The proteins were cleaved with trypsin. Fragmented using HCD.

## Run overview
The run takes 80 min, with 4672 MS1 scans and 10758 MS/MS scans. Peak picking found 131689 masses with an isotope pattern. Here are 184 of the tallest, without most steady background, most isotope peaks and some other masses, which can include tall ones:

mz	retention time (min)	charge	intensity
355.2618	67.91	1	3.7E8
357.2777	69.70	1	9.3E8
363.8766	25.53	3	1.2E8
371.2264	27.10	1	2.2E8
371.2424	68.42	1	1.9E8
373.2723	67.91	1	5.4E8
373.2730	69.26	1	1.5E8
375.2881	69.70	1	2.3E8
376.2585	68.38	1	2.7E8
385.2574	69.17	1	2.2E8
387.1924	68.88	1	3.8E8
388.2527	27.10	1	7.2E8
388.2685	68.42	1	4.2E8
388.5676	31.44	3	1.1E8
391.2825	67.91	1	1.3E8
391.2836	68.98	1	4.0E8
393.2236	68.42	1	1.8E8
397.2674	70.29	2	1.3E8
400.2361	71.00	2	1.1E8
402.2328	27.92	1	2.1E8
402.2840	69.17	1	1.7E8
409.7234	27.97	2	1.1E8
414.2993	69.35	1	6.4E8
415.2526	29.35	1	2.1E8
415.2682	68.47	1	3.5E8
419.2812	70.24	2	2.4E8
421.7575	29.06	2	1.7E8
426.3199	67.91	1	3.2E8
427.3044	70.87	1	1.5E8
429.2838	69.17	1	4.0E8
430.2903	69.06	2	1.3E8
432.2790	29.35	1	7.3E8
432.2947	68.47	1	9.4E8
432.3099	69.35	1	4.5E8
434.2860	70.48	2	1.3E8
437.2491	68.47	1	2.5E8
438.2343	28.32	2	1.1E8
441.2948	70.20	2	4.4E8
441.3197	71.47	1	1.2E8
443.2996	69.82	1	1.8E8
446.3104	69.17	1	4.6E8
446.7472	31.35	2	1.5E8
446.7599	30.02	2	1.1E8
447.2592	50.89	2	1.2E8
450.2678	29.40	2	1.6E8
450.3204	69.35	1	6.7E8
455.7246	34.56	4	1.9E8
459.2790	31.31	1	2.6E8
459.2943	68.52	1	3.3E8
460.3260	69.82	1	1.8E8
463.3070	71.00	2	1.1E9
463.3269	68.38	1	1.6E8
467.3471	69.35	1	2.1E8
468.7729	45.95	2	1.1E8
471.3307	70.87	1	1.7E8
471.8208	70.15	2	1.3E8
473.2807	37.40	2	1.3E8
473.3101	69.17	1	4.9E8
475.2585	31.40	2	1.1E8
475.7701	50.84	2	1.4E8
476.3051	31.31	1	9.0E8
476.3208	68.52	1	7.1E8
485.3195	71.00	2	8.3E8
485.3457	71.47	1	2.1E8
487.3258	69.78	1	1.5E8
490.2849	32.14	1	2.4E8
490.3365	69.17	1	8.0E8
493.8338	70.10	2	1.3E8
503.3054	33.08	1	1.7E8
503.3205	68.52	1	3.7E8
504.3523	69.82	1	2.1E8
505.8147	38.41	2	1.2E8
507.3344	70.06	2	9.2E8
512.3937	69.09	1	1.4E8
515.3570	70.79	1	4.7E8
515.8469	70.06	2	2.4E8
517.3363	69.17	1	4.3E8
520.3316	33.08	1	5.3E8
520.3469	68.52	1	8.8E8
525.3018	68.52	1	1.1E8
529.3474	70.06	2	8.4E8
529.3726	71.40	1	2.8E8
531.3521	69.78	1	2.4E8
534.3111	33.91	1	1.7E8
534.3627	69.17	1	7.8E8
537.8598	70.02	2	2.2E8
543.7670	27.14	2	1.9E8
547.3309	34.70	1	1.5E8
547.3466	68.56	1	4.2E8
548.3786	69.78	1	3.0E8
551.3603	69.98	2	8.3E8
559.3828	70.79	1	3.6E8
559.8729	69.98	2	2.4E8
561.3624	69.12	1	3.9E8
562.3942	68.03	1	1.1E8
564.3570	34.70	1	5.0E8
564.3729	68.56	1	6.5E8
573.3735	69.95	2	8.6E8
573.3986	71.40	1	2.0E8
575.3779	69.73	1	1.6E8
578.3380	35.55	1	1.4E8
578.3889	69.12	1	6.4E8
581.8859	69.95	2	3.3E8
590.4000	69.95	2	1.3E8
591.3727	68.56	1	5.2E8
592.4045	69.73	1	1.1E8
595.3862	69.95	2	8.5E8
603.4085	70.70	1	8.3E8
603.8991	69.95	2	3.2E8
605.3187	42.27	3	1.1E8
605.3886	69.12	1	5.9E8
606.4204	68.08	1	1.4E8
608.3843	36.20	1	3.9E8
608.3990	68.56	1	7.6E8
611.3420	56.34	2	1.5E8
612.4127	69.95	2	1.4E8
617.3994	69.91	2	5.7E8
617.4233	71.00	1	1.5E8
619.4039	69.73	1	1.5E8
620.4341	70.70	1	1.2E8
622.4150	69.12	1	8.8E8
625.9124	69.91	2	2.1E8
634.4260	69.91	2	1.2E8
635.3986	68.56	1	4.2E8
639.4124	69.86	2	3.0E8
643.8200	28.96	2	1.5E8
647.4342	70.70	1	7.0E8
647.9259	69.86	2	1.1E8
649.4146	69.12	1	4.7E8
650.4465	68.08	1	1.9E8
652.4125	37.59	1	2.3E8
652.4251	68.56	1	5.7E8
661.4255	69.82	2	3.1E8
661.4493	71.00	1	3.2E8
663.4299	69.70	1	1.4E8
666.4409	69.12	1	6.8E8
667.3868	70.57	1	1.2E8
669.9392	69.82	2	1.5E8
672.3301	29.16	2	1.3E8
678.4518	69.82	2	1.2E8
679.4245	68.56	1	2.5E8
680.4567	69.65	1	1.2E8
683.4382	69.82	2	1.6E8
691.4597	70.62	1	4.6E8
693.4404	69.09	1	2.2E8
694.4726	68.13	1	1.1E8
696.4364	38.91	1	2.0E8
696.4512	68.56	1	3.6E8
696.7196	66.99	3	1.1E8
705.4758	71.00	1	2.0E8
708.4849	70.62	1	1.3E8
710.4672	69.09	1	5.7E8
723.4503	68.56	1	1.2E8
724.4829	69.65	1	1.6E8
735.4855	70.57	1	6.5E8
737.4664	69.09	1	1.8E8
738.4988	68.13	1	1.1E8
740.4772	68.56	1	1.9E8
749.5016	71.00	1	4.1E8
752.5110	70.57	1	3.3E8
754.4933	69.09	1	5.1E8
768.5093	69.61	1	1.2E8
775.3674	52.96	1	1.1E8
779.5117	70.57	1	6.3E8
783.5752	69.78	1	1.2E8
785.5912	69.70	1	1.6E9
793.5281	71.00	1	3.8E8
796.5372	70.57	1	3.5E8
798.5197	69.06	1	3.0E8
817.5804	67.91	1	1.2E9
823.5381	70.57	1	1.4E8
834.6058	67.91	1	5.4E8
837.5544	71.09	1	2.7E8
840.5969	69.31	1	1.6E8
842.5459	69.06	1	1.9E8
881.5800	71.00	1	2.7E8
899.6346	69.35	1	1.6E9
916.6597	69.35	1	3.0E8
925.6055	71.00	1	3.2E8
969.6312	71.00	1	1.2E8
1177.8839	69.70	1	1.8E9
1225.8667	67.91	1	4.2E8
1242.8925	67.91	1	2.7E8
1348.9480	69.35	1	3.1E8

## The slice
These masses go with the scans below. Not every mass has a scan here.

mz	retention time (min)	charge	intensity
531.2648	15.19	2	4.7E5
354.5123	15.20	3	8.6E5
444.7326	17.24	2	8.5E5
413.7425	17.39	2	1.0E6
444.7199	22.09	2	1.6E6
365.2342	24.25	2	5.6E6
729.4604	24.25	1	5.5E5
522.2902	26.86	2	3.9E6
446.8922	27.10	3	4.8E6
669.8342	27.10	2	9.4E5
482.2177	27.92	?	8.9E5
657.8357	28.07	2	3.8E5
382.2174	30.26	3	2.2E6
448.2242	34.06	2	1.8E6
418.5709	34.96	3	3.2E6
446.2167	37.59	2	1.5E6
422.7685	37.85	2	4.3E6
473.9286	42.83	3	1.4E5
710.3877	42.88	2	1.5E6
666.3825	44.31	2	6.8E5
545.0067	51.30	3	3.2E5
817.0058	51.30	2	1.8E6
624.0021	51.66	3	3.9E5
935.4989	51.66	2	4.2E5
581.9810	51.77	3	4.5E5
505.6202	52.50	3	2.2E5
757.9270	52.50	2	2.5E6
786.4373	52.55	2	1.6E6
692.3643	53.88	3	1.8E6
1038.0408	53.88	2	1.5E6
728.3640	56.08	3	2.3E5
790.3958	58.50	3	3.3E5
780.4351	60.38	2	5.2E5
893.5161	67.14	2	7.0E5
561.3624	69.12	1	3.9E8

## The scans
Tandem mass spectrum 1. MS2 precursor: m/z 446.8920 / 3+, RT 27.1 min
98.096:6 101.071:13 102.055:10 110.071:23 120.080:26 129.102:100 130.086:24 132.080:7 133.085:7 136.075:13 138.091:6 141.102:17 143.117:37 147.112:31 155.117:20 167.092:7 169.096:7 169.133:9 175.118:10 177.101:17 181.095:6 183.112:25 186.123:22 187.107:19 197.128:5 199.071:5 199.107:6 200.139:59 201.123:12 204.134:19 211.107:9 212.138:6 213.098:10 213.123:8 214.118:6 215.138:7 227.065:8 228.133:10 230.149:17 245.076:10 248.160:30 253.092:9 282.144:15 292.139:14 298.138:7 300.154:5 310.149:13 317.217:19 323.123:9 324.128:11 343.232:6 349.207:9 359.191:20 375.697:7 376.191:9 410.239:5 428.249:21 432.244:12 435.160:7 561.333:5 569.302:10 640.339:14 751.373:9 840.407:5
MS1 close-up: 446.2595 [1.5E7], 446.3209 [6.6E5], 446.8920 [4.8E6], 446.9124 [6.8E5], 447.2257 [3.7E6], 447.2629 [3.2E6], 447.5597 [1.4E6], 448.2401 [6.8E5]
Possible sequences:
  NLEDVQAHDLGK, probability 99%
Peak labels:
y1+ +K 147.112
y2+ +G 204.134
y3+ +L 317.217
y4+ +D 432.244
y5+ +H 569.302
y6+ +A 640.339
b2+ +NL 228.133
y1-H2O+ 129.102
y1-NH3+ 130.086
y2-H2O+ 186.123
y2-NH3+ 187.107
y7-NH3+ 751.373
y7-H2O++ 375.697
y7-NH3++ 376.191
b2-NH3+ 211.107
a2+ 200.139
int(AHD) 324.128
immonium Q 101.071
immonium E 102.055
immonium H 110.071

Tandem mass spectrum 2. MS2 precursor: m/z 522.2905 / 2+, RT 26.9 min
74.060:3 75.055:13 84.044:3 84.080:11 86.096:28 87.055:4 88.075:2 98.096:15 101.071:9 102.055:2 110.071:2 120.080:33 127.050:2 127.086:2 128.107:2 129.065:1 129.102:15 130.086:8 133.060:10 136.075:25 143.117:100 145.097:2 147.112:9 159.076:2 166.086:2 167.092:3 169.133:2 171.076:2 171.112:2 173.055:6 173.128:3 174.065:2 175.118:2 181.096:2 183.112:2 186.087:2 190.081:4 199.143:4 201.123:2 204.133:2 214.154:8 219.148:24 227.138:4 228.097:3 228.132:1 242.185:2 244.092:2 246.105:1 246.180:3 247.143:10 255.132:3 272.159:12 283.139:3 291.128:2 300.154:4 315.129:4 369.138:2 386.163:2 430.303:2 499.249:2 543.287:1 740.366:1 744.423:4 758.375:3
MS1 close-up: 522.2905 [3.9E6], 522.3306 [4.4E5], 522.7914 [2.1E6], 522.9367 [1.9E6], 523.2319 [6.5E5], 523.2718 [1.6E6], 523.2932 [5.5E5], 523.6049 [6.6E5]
Possible sequences:
  [+57.0215]-IEANEALVK, probability 60%
Peak labels:
y1+ +K 147.112
y2+ +V 246.180
y4+ +AL 430.303
y7+ +ANE 744.423
b1+ +[+57.0215]-I 171.112
b2+ +E 300.154
y1-H2O+ 129.102
y1-NH3+ 130.086
a1+ 143.117
a2+ 272.159
int(EAN) 315.129
int(ANEA) 386.163
immonium E-H2O 84.044
immonium K-NH3 84.080
immonium L/I 86.096
immonium N 87.055
immonium E 102.055

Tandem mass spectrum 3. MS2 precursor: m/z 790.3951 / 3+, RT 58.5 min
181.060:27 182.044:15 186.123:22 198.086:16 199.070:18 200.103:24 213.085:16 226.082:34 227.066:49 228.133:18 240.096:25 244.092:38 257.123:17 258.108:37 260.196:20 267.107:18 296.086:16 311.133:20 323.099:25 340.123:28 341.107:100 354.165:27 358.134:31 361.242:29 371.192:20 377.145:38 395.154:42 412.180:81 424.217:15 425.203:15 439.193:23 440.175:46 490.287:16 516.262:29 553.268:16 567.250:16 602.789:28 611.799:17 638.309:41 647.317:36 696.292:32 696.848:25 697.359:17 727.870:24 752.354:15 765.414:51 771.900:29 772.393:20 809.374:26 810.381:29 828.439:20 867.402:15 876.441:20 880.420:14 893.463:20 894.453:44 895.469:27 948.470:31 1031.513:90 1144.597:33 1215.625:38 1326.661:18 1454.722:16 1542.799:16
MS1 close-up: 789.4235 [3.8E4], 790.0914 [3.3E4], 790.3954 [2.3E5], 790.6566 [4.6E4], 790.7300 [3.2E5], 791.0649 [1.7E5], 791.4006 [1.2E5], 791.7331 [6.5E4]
Possible sequences:
  QDNVQELAQQAIHEFQETLK, probability 99%
Peak labels:
y2+ +LK 260.196
y3+ +T 361.242
y4+ +E 490.287
y6+ +FQ 765.414
y7+ +E 894.453
y8+ +H 1031.513
y8++ 516.262
y9+ +I 1144.597
y10+ +A 1215.625
y13+ +AQQ 1542.799
y13++ 771.900
y14++ +L 828.439
b2+ +QD 244.092
b3+ +N 358.134
y7-H2O+ 876.441
y11-NH3+ 1326.661
y12-NH3+ 1454.722
y12-NH3++ 727.870
y16-NH3++ 948.470
b2-H2O+ 226.082
b2-NH3+ 227.066
b3-H2O+ 340.123
b3-NH3+ 341.107
b4-H2O+ 439.193
b4-NH3+ 440.175
b5-H2O+ 567.250
b6-H2O+ 696.292
b7-H2O+ 809.374
b8-H2O+ 880.420
b15-H2O++ 867.402
int(AQ) 200.103
int(VQ) 228.133
int(QE-H2O) 240.096
int(QQ) 257.123
int(QE) 258.108
int(HE) 267.107
int(QEL) 371.192

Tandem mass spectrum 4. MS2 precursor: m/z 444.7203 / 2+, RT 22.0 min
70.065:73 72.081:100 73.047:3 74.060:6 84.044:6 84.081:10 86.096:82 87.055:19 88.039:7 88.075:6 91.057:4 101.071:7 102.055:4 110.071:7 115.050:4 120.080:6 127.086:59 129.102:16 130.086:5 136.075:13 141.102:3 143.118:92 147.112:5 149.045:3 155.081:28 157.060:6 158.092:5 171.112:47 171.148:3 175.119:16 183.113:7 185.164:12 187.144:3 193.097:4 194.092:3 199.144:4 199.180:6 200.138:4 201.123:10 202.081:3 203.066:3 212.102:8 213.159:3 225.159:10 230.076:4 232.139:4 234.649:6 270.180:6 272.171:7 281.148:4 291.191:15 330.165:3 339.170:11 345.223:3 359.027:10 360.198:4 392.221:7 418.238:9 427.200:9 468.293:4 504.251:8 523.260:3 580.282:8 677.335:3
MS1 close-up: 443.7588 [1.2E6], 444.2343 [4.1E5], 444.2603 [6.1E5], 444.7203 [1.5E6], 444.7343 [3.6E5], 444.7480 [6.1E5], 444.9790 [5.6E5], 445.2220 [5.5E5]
Possible sequences:
  GPGPGSNFR, probability 70%
Peak labels:
y1+ +R 175.119
y4+ +SNF 523.260
y5+ +G 580.282
y6+ +P 677.335
y6++ 339.170
b2+ +GP 155.081
b3+ +G 212.102
y1-NH3+ 158.092
y6-H2O++ 330.165
b3-H2O+ 194.092
a2+ 127.086
immonium P 70.065
immonium N 87.055
immonium F 120.080

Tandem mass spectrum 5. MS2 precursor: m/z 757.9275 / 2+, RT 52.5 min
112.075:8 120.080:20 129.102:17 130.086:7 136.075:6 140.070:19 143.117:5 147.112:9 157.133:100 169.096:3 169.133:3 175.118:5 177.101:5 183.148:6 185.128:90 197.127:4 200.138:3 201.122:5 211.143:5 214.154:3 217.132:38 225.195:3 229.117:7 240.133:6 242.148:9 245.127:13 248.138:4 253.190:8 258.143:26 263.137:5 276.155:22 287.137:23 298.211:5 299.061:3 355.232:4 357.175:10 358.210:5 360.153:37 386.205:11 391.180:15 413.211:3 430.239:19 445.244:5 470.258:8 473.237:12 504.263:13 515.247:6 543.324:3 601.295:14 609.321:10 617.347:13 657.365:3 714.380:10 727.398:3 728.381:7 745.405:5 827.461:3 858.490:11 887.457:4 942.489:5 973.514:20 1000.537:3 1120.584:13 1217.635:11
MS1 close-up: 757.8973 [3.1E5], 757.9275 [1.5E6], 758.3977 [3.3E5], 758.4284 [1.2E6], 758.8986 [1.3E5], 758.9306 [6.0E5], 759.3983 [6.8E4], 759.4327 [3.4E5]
Possible sequences:
  AILPFDLQIIDEK, probability 99%
Peak labels:
y1+ +K 147.112
y2+ +E 276.155
y3+ +D 391.180
y4+ +I 504.263
y5+ +I 617.347
y6+ +Q 745.405
y7+ +L 858.490
y8+ +D 973.514
y9+ +F 1120.584
y10+ +P 1217.635
y10++ 609.321
b2+ +AI 185.128
b3+ +L 298.211
y1-H2O+ 129.102
y1-NH3+ 130.086
y2-H2O+ 258.143
y6-H2O+ 727.398
y6-NH3+ 728.381
a2+ 157.133
int(LP-CO) 183.148
int(DL-CO) 201.122
int(LP) 211.143
int(LQ-CO) 214.154
int(PF-CO) 217.132
int(DL) 229.117
int(LQ) 242.148
int(PF) 245.127
int(LQI) 355.232
int(DLQ) 357.175
int(LPF) 358.210
int(PFD) 360.153
int(DLQI) 470.258
int(LPFD) 473.237
int(PFDLQ) 601.295
int(PFDLQI) 714.380
immonium F 120.080

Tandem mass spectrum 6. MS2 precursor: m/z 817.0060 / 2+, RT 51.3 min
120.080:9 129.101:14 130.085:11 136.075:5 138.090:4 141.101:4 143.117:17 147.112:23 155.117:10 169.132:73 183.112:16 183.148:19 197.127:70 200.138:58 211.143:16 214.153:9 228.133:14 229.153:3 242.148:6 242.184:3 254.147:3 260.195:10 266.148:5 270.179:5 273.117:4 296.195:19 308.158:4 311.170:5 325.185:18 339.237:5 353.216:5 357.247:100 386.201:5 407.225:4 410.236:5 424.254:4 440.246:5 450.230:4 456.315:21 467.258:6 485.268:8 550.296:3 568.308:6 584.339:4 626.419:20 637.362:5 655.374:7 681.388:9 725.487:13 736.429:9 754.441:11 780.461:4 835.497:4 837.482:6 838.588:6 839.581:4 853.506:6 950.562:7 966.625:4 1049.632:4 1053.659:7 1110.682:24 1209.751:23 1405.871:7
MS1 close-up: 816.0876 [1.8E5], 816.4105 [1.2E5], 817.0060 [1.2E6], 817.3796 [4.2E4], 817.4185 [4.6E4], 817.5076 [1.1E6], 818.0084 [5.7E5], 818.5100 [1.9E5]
Possible sequences:
  NLPVVGSQLVGLVPLK, probability 99%
Peak labels:
y1+ +K 147.112
y2+ +L 260.195
y3+ +P 357.247
y4+ +V 456.315
y6+ +GL 626.419
y7+ +V 725.487
y9+ +QL 966.625
y10+ +S 1053.659
y11+ +G 1110.682
y12+ +V 1209.751
y14+ +PV 1405.871
b2+ +NL 228.133
b3+ +P 325.185
b4+ +V 424.254
y1-H2O+ 129.101
y1-NH3+ 130.085
y2-H2O+ 242.184
y3-H2O+ 339.237
b3-NH3+ 308.158
b4-NH3+ 407.225
a2+ 200.138
int(PV-CO) 169.132
int(LP-CO) 183.148
int(PV) 197.127
int(LP) 211.143
int(QL-CO) 214.153
int(QL) 242.148
int(LVG) 270.179
int(GSQ) 273.117
int(PVV) 296.195
int(PVVG) 353.216
int(GSQL) 386.201
int(PVVGS) 440.246
int(PVVGSQ) 568.308

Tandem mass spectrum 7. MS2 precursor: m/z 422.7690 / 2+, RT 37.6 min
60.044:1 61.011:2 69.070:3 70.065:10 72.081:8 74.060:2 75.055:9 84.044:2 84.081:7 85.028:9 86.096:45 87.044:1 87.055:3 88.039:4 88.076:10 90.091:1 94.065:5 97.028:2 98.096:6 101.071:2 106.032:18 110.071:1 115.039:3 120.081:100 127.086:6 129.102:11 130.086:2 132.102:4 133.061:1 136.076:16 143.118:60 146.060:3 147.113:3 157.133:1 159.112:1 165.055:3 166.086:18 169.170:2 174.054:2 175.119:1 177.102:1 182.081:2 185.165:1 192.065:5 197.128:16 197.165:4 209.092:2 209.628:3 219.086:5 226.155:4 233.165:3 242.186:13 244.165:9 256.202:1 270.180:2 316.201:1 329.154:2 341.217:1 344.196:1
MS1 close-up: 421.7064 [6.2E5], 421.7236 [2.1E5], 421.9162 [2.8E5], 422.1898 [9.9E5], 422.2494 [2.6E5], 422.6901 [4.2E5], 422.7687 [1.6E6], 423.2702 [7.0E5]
Possible sequences: unidentified

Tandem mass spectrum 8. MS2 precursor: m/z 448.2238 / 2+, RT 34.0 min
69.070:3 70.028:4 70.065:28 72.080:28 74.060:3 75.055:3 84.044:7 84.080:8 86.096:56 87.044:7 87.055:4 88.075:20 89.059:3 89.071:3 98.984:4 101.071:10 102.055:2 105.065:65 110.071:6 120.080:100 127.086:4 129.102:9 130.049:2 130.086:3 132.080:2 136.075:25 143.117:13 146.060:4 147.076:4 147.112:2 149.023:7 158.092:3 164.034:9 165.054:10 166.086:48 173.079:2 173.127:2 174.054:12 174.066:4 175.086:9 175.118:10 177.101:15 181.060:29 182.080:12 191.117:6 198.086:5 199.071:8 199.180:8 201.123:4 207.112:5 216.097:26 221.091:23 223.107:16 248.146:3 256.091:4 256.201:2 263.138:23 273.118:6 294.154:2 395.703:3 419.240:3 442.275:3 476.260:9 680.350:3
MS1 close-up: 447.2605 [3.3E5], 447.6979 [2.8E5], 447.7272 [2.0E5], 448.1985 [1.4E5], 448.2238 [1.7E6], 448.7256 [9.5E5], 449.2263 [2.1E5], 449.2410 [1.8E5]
Possible sequences:
  SQGFGPFR, probability 65%
Peak labels:
y1+ +R 175.118
y3+ +PF 419.240
y4+ +G 476.260
y6+ +GF 680.350
b2+ +SQ 216.097
b3+ +G 273.118
y1-NH3+ 158.092
b2-H2O+ 198.086
b2-NH3+ 199.071
b3-NH3+ 256.091
immonium P 70.065
immonium Q-NH3 84.044
immonium Q 101.071
immonium F 120.080

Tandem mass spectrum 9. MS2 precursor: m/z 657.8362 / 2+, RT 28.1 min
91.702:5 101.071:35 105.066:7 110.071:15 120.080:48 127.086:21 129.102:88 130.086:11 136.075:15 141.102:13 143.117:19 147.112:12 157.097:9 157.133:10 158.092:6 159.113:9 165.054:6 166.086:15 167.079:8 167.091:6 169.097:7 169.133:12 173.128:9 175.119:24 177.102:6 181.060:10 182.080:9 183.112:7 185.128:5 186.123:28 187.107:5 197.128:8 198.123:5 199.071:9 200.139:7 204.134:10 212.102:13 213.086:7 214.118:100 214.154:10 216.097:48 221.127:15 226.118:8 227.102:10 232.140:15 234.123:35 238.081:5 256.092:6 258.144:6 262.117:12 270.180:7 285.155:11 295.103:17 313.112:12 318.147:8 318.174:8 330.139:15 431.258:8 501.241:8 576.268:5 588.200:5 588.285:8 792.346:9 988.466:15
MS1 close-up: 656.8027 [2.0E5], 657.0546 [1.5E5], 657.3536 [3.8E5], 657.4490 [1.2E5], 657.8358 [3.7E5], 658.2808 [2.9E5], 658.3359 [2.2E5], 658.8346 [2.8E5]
Possible sequences:
  [+57.0215]-VGIPVTDENGTR, probability 85%
Peak labels:
y1+ +R 175.119
y5+ 576.268
y7+ +TD 792.346
y9+ +PV 988.466
b1+ +[+57.0215]-V 157.097
b2+ +G 214.118
y1-NH3+ 158.092
a1+ 129.102
a2+ 186.123

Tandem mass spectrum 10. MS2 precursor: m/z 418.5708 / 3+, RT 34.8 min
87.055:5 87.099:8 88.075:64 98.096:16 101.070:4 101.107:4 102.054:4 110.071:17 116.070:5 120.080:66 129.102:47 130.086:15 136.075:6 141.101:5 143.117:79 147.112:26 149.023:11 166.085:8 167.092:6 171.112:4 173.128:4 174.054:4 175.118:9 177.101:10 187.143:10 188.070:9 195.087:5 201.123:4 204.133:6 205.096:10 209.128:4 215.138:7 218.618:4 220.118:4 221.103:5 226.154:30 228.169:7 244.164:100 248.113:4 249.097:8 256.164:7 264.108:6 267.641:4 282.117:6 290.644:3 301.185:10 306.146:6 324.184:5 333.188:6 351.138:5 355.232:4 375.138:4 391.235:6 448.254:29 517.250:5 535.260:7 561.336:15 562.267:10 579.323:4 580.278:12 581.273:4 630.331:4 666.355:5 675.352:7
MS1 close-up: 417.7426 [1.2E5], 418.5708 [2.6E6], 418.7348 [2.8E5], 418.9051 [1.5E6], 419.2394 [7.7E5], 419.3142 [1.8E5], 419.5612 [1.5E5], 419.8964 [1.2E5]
Possible sequences:
  [+57.0215]-LQHGSILGFPK, probability 85%
Peak labels:
y1+ +K 147.112
y2+ +P 244.164
y3+ +F 391.235
y4+ +G 448.254
y5+ +L 561.336
b1+ +[+57.0215]-L 171.112
b3++ +QH 218.618
b5+ +GS 580.278
b5++ 290.644
y1-H2O+ 129.102
y1-NH3+ 130.086
y2-H2O+ 226.154
b5-H2O+ 562.267
b6-H2O+ 675.352
a1+ 143.117
int(HG-CO) 167.092
int(SI-CO) 173.128
int(GF-CO) 177.101
int(HG) 195.087
int(SI) 201.123
int(GF) 205.096
int(HGS-H2O) 264.108
int(HGS) 282.117
immonium Q 101.070
immonium K 101.107
immonium H 110.071
immonium F 120.080

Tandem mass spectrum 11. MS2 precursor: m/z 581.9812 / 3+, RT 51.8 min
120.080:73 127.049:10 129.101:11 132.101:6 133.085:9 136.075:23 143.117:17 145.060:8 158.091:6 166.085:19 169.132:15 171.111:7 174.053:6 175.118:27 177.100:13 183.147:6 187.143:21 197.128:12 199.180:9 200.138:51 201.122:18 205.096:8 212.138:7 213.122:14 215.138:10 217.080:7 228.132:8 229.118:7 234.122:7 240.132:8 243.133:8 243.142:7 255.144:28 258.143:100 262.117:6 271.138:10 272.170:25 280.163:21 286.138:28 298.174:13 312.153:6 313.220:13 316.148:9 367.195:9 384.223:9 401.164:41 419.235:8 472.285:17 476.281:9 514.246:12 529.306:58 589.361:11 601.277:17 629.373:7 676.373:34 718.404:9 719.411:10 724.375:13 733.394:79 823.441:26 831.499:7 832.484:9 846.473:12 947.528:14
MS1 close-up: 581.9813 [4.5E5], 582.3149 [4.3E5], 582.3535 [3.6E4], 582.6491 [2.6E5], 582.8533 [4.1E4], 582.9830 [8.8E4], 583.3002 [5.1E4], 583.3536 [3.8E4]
Possible sequences:
  [+57.0215]-DIDLSPVTIGFGSIPR, probability 70%
Peak labels:
y1+ +R 175.118
y2+ +P 272.170
y4+ +SI 472.285
y5+ +G 529.306
y6+ +F 676.373
y7+ +G 733.394
y8+ +I 846.473
y9+ +T 947.528
b2+ +[+57.0215]-DI 286.138
b3+ +D 401.164
b4+ +L 514.246
b5+ +S 601.277
y1-NH3+ 158.091
y2-NH3+ 255.144
y4-NH3++ 228.132
a1+ 145.060
a2+ 258.143
int(IG-CO) 143.117
int(PV-CO) 169.132
int(IG) 171.111
int(GF-CO) 177.100
int(TI-CO) 187.143
int(PV) 197.128
int(LS) 201.122
int(GF) 205.096
int(TI) 215.138
int(ID) 229.118
int(GFG) 262.117
int(LSP-H2O) 280.163
int(LSP) 298.174
int(DLS) 316.148
immonium F 120.080

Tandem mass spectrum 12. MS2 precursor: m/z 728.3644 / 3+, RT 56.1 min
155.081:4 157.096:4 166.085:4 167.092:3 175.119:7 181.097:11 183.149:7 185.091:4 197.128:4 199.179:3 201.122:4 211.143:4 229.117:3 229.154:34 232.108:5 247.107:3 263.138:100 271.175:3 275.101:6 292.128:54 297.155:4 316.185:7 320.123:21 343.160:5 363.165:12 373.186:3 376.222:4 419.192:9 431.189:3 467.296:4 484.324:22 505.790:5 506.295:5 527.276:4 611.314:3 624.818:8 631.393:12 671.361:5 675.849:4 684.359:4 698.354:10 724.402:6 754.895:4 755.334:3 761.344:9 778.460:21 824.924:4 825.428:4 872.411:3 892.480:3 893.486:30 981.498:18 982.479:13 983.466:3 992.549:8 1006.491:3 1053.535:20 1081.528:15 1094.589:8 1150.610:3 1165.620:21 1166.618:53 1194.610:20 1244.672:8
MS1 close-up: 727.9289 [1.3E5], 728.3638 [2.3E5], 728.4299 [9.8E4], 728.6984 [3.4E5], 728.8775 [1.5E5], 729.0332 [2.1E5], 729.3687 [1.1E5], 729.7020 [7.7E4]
Possible sequences:
  [+57.0215]-DFVENVTSGNAVDFFPVLR, probability 70%
Peak labels:
y1+ +R 175.119
y4+ +PVL 484.324
y5+ +F 631.393
y6+ +F 778.460
y7+ +D 893.486
y8+ +V 992.549
b2+ +[+57.0215]-DF 320.123
b3+ +V 419.192
b6+ +ENV 761.344
y2-NH3+ 271.175
y4-NH3+ 467.296
a2+ 292.128
int(VEN) 343.160

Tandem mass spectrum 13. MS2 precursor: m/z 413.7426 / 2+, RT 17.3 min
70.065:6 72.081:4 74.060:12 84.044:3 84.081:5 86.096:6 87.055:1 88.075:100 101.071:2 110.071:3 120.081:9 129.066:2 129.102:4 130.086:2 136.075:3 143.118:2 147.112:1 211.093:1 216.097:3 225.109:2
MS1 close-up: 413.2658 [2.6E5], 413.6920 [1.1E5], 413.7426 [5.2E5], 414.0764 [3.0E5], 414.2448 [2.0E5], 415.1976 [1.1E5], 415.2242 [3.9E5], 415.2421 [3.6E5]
Possible sequences: unassigned

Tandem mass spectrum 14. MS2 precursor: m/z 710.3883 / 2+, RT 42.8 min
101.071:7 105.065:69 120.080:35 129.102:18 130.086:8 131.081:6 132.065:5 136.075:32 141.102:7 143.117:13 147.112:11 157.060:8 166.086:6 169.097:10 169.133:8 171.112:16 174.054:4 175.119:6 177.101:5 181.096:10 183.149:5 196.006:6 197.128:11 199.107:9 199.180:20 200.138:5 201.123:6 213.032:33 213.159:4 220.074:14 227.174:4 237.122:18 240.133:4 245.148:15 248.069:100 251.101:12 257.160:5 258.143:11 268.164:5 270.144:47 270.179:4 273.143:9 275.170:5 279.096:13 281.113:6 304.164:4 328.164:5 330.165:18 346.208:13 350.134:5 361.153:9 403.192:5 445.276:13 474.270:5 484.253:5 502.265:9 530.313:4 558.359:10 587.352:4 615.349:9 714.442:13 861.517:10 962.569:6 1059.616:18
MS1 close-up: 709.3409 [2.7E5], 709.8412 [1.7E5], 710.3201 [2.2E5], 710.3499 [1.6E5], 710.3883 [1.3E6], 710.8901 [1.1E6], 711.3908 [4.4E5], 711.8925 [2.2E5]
Possible sequences:
  SC[+57.0215]LPTFGVIVAQK, probability 99%
Peak labels:
y1+ +K 147.112
y2+ +Q 275.170
y3+ +A 346.208
y4+ +V 445.276
y5+ +I 558.359
y7+ +GV 714.442
y8+ +F 861.517
y9+ +T 962.569
y10+ +P 1059.616
y10++ 530.313
b2+ +SC[+57.0215] 248.069
b3+ +L 361.153
y1-H2O+ 129.102
y1-NH3+ 130.086
y2-H2O+ 257.160
y2-NH3+ 258.143
a2+ 220.074
int(GVI) 270.179
int(FGV) 304.164
int(PTFGV) 502.265
int(PTFGVI) 615.349
immonium Q 101.071
immonium F 120.080

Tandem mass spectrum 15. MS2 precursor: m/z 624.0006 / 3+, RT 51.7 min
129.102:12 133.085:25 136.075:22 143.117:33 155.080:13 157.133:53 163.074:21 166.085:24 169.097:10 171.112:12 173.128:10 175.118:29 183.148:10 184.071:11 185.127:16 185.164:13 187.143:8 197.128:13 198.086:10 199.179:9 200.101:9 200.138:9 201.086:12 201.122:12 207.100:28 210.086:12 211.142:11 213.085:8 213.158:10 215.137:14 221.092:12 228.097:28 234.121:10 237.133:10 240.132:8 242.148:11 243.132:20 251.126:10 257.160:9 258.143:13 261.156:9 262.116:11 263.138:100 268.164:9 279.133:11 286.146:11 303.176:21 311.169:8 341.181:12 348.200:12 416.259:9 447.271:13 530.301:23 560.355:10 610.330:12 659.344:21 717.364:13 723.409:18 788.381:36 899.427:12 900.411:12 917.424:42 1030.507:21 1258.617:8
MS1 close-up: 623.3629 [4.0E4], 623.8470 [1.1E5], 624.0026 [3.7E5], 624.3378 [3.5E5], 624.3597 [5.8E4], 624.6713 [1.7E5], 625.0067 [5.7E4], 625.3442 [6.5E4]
Possible sequences:
  AIGSAVLEVIEEENLQR, probability 99%
Peak labels:
y1+ +R 175.118
y2+ +Q 303.176
y3+ +L 416.259
y4+ +N 530.301
y5+ +E 659.344
y6+ +E 788.381
y7+ +E 917.424
y8+ +I 1030.507
y10+ +EV 1258.617
b2+ +AI 185.127
b3+ +G 242.148
y2-NH3+ 286.146
b4-H2O+ 311.169
a2+ 157.133
int(IGS-H2O) 240.132
int(IGS) 258.143

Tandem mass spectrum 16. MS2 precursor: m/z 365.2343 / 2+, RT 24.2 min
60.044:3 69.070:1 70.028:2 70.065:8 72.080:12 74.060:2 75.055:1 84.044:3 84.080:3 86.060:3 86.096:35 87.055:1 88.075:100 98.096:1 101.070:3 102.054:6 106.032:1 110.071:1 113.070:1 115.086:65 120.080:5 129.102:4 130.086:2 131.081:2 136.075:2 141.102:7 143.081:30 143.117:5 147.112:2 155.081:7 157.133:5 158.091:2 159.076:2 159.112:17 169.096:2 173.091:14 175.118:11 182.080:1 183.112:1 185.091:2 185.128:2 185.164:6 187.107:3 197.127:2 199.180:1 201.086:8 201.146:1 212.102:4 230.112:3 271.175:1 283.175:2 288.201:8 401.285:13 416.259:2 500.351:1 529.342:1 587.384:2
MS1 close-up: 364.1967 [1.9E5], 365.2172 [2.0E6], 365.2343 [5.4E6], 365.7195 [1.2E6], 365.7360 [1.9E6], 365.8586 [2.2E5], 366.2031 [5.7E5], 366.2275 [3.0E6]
Possible sequences:
  AASVIIR, probability 98%
Peak labels:
y1+ +R 175.118
y2+ +I 288.201
y3+ +I 401.285
y4+ +V 500.351
y5+ +S 587.384
b2+ +AA 143.081
b3+ +S 230.112
y1-NH3+ 158.091
y2-NH3+ 271.175
b3-H2O+ 212.102
a2+ 115.086
int(AS-CO) 131.081
int(AS) 159.076
int(SV-CO) 159.112
int(SV-H2O) 169.096
int(SV) 187.107
immonium S 60.044
immonium V 72.080
immonium L/I 86.096

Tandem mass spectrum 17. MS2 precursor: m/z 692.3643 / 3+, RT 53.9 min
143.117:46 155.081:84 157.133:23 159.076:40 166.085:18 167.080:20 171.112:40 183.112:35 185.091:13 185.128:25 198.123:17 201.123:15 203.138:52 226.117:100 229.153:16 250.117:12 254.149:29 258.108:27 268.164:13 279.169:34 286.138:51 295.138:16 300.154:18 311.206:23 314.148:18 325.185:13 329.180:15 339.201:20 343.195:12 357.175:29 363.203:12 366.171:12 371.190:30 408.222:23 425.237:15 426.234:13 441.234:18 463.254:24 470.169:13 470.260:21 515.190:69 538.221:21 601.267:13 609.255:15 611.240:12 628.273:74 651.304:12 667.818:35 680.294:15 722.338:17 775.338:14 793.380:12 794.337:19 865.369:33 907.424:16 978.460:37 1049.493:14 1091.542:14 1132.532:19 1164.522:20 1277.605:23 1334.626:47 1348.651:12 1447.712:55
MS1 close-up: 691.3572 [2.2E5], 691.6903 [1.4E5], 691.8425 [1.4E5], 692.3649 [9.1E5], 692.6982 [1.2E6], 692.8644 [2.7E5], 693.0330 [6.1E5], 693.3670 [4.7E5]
Possible sequences:
  VADALANAAGHLDDLPGALSAL, probability 90%
Peak labels:
y2+ +AL 203.138
b2+ +VA 171.112
b3+ +D 286.138
b4+ +A 357.175
b5+ +L 470.260
b14+ 1334.626
b14++ 667.818
b15+ +L 1447.712
y2-H2O+ 185.128
a2+ 143.117
a4+ 329.180
int(PGA) 226.117
int(ADA) 258.108
int(LPG) 268.164
int(DAL) 300.154
int(LPGA) 339.201
int(ALSA) 343.195
int(ADAL) 371.190
int(PGALS) 426.234

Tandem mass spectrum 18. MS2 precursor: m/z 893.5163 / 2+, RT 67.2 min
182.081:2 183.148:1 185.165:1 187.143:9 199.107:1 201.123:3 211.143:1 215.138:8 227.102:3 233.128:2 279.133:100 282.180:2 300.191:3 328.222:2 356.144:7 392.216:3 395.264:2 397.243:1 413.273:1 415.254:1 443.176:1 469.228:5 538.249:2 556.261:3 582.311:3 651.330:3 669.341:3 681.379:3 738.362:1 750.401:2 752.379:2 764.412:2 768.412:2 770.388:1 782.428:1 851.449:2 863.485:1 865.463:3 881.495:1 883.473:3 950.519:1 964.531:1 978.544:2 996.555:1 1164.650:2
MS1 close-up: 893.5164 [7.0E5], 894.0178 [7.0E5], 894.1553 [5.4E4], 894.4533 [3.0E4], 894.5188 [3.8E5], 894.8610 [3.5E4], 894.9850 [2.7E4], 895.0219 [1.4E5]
Possible sequences:
  TLLSPEEILVSIVIPY, probability 99%
Peak labels:
y1+ +Y 182.081
y2+ +P 279.133
y3+ +I 392.216
b2+ +TL 215.138
b3+ +L 328.222
b4+ +S 415.254
b7+ +PEE 770.388
b8+ +I 883.473
b9+ +L 996.555
b4-H2O+ 397.243
b7-H2O+ 752.379
b8-H2O+ 865.463
b9-H2O+ 978.544
b11-H2O+ 1164.650
a2+ 187.143
int(IP-CO) 183.148
int(PE-CO) 199.107
int(LS) 201.123
int(IP) 211.143
int(PE) 227.102
int(LVS-H2O) 282.180
int(LVS) 300.191
int(PEE) 356.144
int(ILVS) 413.273
int(SPEE) 443.176
int(PEEI) 469.228
int(PEEIL) 582.311
int(PEEILV) 681.379

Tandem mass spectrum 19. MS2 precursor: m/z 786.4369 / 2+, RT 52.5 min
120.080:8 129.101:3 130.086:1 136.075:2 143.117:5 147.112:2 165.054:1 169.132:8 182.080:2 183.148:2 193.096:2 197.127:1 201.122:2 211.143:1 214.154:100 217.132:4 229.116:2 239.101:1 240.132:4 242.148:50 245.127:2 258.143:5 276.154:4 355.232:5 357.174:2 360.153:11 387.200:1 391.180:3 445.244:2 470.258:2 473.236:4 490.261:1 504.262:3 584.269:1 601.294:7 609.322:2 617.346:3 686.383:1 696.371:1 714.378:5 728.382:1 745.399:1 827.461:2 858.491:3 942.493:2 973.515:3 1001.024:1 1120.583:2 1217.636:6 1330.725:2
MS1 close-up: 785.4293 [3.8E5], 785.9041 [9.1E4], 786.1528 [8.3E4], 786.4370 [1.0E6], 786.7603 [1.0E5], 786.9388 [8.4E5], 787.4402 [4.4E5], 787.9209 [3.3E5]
Against scan 5, the neutral mass is about 57.02 Da heavier. The peaks in common include scan 5's y4+, y5+, y6+, y7+, y8+, y9+, y10+ and y10++. Moved by the same mass: that scan's b2+ to 242.148, b3+ to 355.232.
Possible sequences:
  [+57.0215]-AILPFDLQIIDEK, probability 70%
Peak labels:
y1+ +K 147.112
y2+ +E 276.154
y3+ +D 391.180
y4+ +I 504.262
y5+ +I 617.346
y6+ +Q 745.399
y7+ +L 858.491
y8+ +D 973.515
y9+ +F 1120.583
y10+ +P 1217.636
y10++ 609.322
y11+ +L 1330.725
b2+ +[+57.0215]-AI 242.148
b3+ +L 355.232
b6+ +PFD 714.378
b7+ +L 827.461
y1-H2O+ 129.101
y1-NH3+ 130.086
y2-H2O+ 258.143
y6-NH3+ 728.382
b6-H2O+ 696.371
a2+ 214.154
a6+ 686.383
int(LP-CO) 183.148
int(DL-CO) 201.122
int(LP) 211.143
int(PF-CO) 217.132
int(DL) 229.116
int(PF) 245.127
int(DLQ) 357.174
int(PFD) 360.153
int(DLQI) 470.258
int(LPFD) 473.236
int(PFDLQ) 601.294
immonium F 120.080

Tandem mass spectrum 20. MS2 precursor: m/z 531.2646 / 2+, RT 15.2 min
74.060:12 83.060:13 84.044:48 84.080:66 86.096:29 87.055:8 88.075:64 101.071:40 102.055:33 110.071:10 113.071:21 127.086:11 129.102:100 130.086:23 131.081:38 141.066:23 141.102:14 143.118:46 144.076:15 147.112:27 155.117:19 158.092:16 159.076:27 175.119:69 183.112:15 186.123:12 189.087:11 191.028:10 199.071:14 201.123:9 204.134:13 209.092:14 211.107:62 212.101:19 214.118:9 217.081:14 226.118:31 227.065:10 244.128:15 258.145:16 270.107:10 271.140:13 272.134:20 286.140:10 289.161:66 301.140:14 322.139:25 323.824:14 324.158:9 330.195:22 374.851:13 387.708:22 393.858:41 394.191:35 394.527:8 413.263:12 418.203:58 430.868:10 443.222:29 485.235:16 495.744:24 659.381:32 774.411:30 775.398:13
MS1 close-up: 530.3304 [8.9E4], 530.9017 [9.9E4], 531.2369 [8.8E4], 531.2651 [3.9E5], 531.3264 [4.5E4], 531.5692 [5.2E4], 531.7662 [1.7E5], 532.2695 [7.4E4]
Possible sequences:
  ASEDKLENR, probability 99%
Peak labels:
y1+ +R 175.119
y2+ +N 289.161
y3+ +E 418.203
y5+ +KL 659.381
y5++ 330.195
y6+ +D 774.411
y6++ 387.708
y8++ +SE 495.744
b2+ +AS 159.076
y1-NH3+ 158.092
y2-NH3+ 272.134
y7-H2O++ 443.222
b2-H2O+ 141.066
b3-H2O+ 270.107
a2+ 131.081
immonium E-H2O 84.044
immonium K-NH3 84.080
immonium L/I 86.096
immonium N 87.055
immonium E 102.055

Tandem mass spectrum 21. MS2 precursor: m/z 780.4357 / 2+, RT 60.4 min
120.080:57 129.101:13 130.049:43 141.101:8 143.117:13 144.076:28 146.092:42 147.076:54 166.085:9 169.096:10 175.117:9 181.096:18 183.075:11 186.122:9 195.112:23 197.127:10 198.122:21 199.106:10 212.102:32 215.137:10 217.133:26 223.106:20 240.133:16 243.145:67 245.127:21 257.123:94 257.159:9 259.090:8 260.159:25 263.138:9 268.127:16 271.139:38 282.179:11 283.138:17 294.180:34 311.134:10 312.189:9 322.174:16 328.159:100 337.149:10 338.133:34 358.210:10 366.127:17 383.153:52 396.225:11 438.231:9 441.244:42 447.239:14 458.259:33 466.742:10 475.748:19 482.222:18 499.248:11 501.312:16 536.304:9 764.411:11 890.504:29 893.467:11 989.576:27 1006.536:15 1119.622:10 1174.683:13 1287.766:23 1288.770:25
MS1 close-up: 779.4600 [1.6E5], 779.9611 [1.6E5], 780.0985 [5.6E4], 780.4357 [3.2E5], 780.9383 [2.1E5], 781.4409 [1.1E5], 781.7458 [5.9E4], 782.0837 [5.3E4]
Possible sequences:
  [+57.0215]-AQALLLEVEEIFK, probability 75%
Peak labels:
y2+ +FK 294.180
y4+ +EI 536.304
y6+ +VE 764.411
y8+ +LE 1006.536
y9+ +L 1119.622
b2+ +[+57.0215]-AQ 257.123
b3+ +A 328.159
b4+ +L 441.244
y1-H2O+ 129.101
y7-H2O++ 438.231
b3-NH3+ 311.134
immonium F 120.080

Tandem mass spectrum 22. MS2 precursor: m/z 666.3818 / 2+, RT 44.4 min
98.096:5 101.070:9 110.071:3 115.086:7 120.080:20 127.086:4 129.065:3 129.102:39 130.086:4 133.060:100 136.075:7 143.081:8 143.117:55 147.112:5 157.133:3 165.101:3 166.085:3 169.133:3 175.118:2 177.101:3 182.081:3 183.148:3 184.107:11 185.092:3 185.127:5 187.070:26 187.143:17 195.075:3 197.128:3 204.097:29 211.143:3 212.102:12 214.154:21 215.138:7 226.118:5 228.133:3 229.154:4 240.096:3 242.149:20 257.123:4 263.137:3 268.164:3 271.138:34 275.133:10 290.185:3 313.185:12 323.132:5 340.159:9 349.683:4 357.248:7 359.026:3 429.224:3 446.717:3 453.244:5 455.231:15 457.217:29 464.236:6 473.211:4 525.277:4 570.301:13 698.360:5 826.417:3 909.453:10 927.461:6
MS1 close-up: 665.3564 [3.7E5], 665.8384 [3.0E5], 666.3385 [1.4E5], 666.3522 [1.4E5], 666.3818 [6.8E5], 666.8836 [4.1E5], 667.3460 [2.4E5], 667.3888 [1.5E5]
Possible sequences: unidentified

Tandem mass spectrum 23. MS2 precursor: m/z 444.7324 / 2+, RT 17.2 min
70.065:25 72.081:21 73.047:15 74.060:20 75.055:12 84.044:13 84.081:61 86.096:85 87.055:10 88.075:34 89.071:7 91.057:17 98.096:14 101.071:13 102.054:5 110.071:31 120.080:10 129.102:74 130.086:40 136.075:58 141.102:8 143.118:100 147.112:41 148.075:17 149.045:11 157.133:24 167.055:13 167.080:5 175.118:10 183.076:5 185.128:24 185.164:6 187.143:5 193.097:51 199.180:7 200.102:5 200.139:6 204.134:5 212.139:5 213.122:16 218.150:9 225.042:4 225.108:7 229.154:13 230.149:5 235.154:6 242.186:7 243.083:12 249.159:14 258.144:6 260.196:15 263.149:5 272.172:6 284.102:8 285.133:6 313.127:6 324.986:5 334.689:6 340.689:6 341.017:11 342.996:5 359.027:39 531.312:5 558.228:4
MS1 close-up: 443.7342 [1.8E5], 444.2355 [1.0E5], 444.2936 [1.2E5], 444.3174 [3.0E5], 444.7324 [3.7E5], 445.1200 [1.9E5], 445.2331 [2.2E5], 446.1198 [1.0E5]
Possible sequences:
  [+57.0215]-YHEALAK, probability 70%
Peak labels:
y1+ +K 147.112
y2+ +A 218.150
y5+ +EAL 531.312
y6++ +H 334.689
b4+ 558.228
y1-H2O+ 129.102
y1-NH3+ 130.086
y2-H2O+ 200.139
a1+ 193.097
immonium E-H2O 84.044
immonium K-NH3 84.081
immonium L/I 86.096
immonium E 102.054
immonium H 110.071
immonium Y 136.075

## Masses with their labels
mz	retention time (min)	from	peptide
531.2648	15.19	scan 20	ASEDKLENR
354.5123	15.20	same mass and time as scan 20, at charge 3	ASEDKLENR
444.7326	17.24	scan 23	[+57.0215]-YHEALAK (uncertain)
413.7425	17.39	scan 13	not assigned
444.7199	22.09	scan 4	GPGPGSNFR (uncertain)
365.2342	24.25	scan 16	AASVIIR
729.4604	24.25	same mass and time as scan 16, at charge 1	AASVIIR
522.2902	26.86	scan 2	[+57.0215]-IEANEALVK (uncertain)
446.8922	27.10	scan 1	NLEDVQAHDLGK
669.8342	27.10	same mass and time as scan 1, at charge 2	NLEDVQAHDLGK
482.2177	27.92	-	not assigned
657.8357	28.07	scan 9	[+57.0215]-VGIPVTDENGTR
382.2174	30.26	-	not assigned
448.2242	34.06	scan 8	SQGFGPFR (uncertain)
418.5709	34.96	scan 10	[+57.0215]-LQHGSILGFPK
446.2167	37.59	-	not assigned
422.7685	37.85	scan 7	not assigned
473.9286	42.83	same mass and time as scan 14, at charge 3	SC[+57.0215]LPTFGVIVAQK
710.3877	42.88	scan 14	SC[+57.0215]LPTFGVIVAQK
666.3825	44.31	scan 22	not assigned
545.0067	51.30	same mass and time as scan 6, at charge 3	NLPVVGSQLVGLVPLK
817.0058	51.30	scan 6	NLPVVGSQLVGLVPLK
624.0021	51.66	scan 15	AIGSAVLEVIEEENLQR
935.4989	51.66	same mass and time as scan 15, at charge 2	AIGSAVLEVIEEENLQR
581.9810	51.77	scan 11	[+57.0215]-DIDLSPVTIGFGSIPR (uncertain)
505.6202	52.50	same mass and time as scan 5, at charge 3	AILPFDLQIIDEK
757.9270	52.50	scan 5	AILPFDLQIIDEK
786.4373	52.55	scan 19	[+57.0215]-AILPFDLQIIDEK (uncertain)
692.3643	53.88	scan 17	VADALANAAGHLDDLPGALSAL
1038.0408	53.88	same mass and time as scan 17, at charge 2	VADALANAAGHLDDLPGALSAL
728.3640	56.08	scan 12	[+57.0215]-DFVENVTSGNAVDFFPVLR (uncertain)
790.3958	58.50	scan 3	QDNVQELAQQAIHEFQETLK
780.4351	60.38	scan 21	[+57.0215]-AQALLLEVEEIFK (uncertain)
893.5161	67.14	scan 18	TLLSPEEILVSIVIPY
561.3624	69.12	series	likely an ethoxylated polymer, one of a series with steps of C2H4O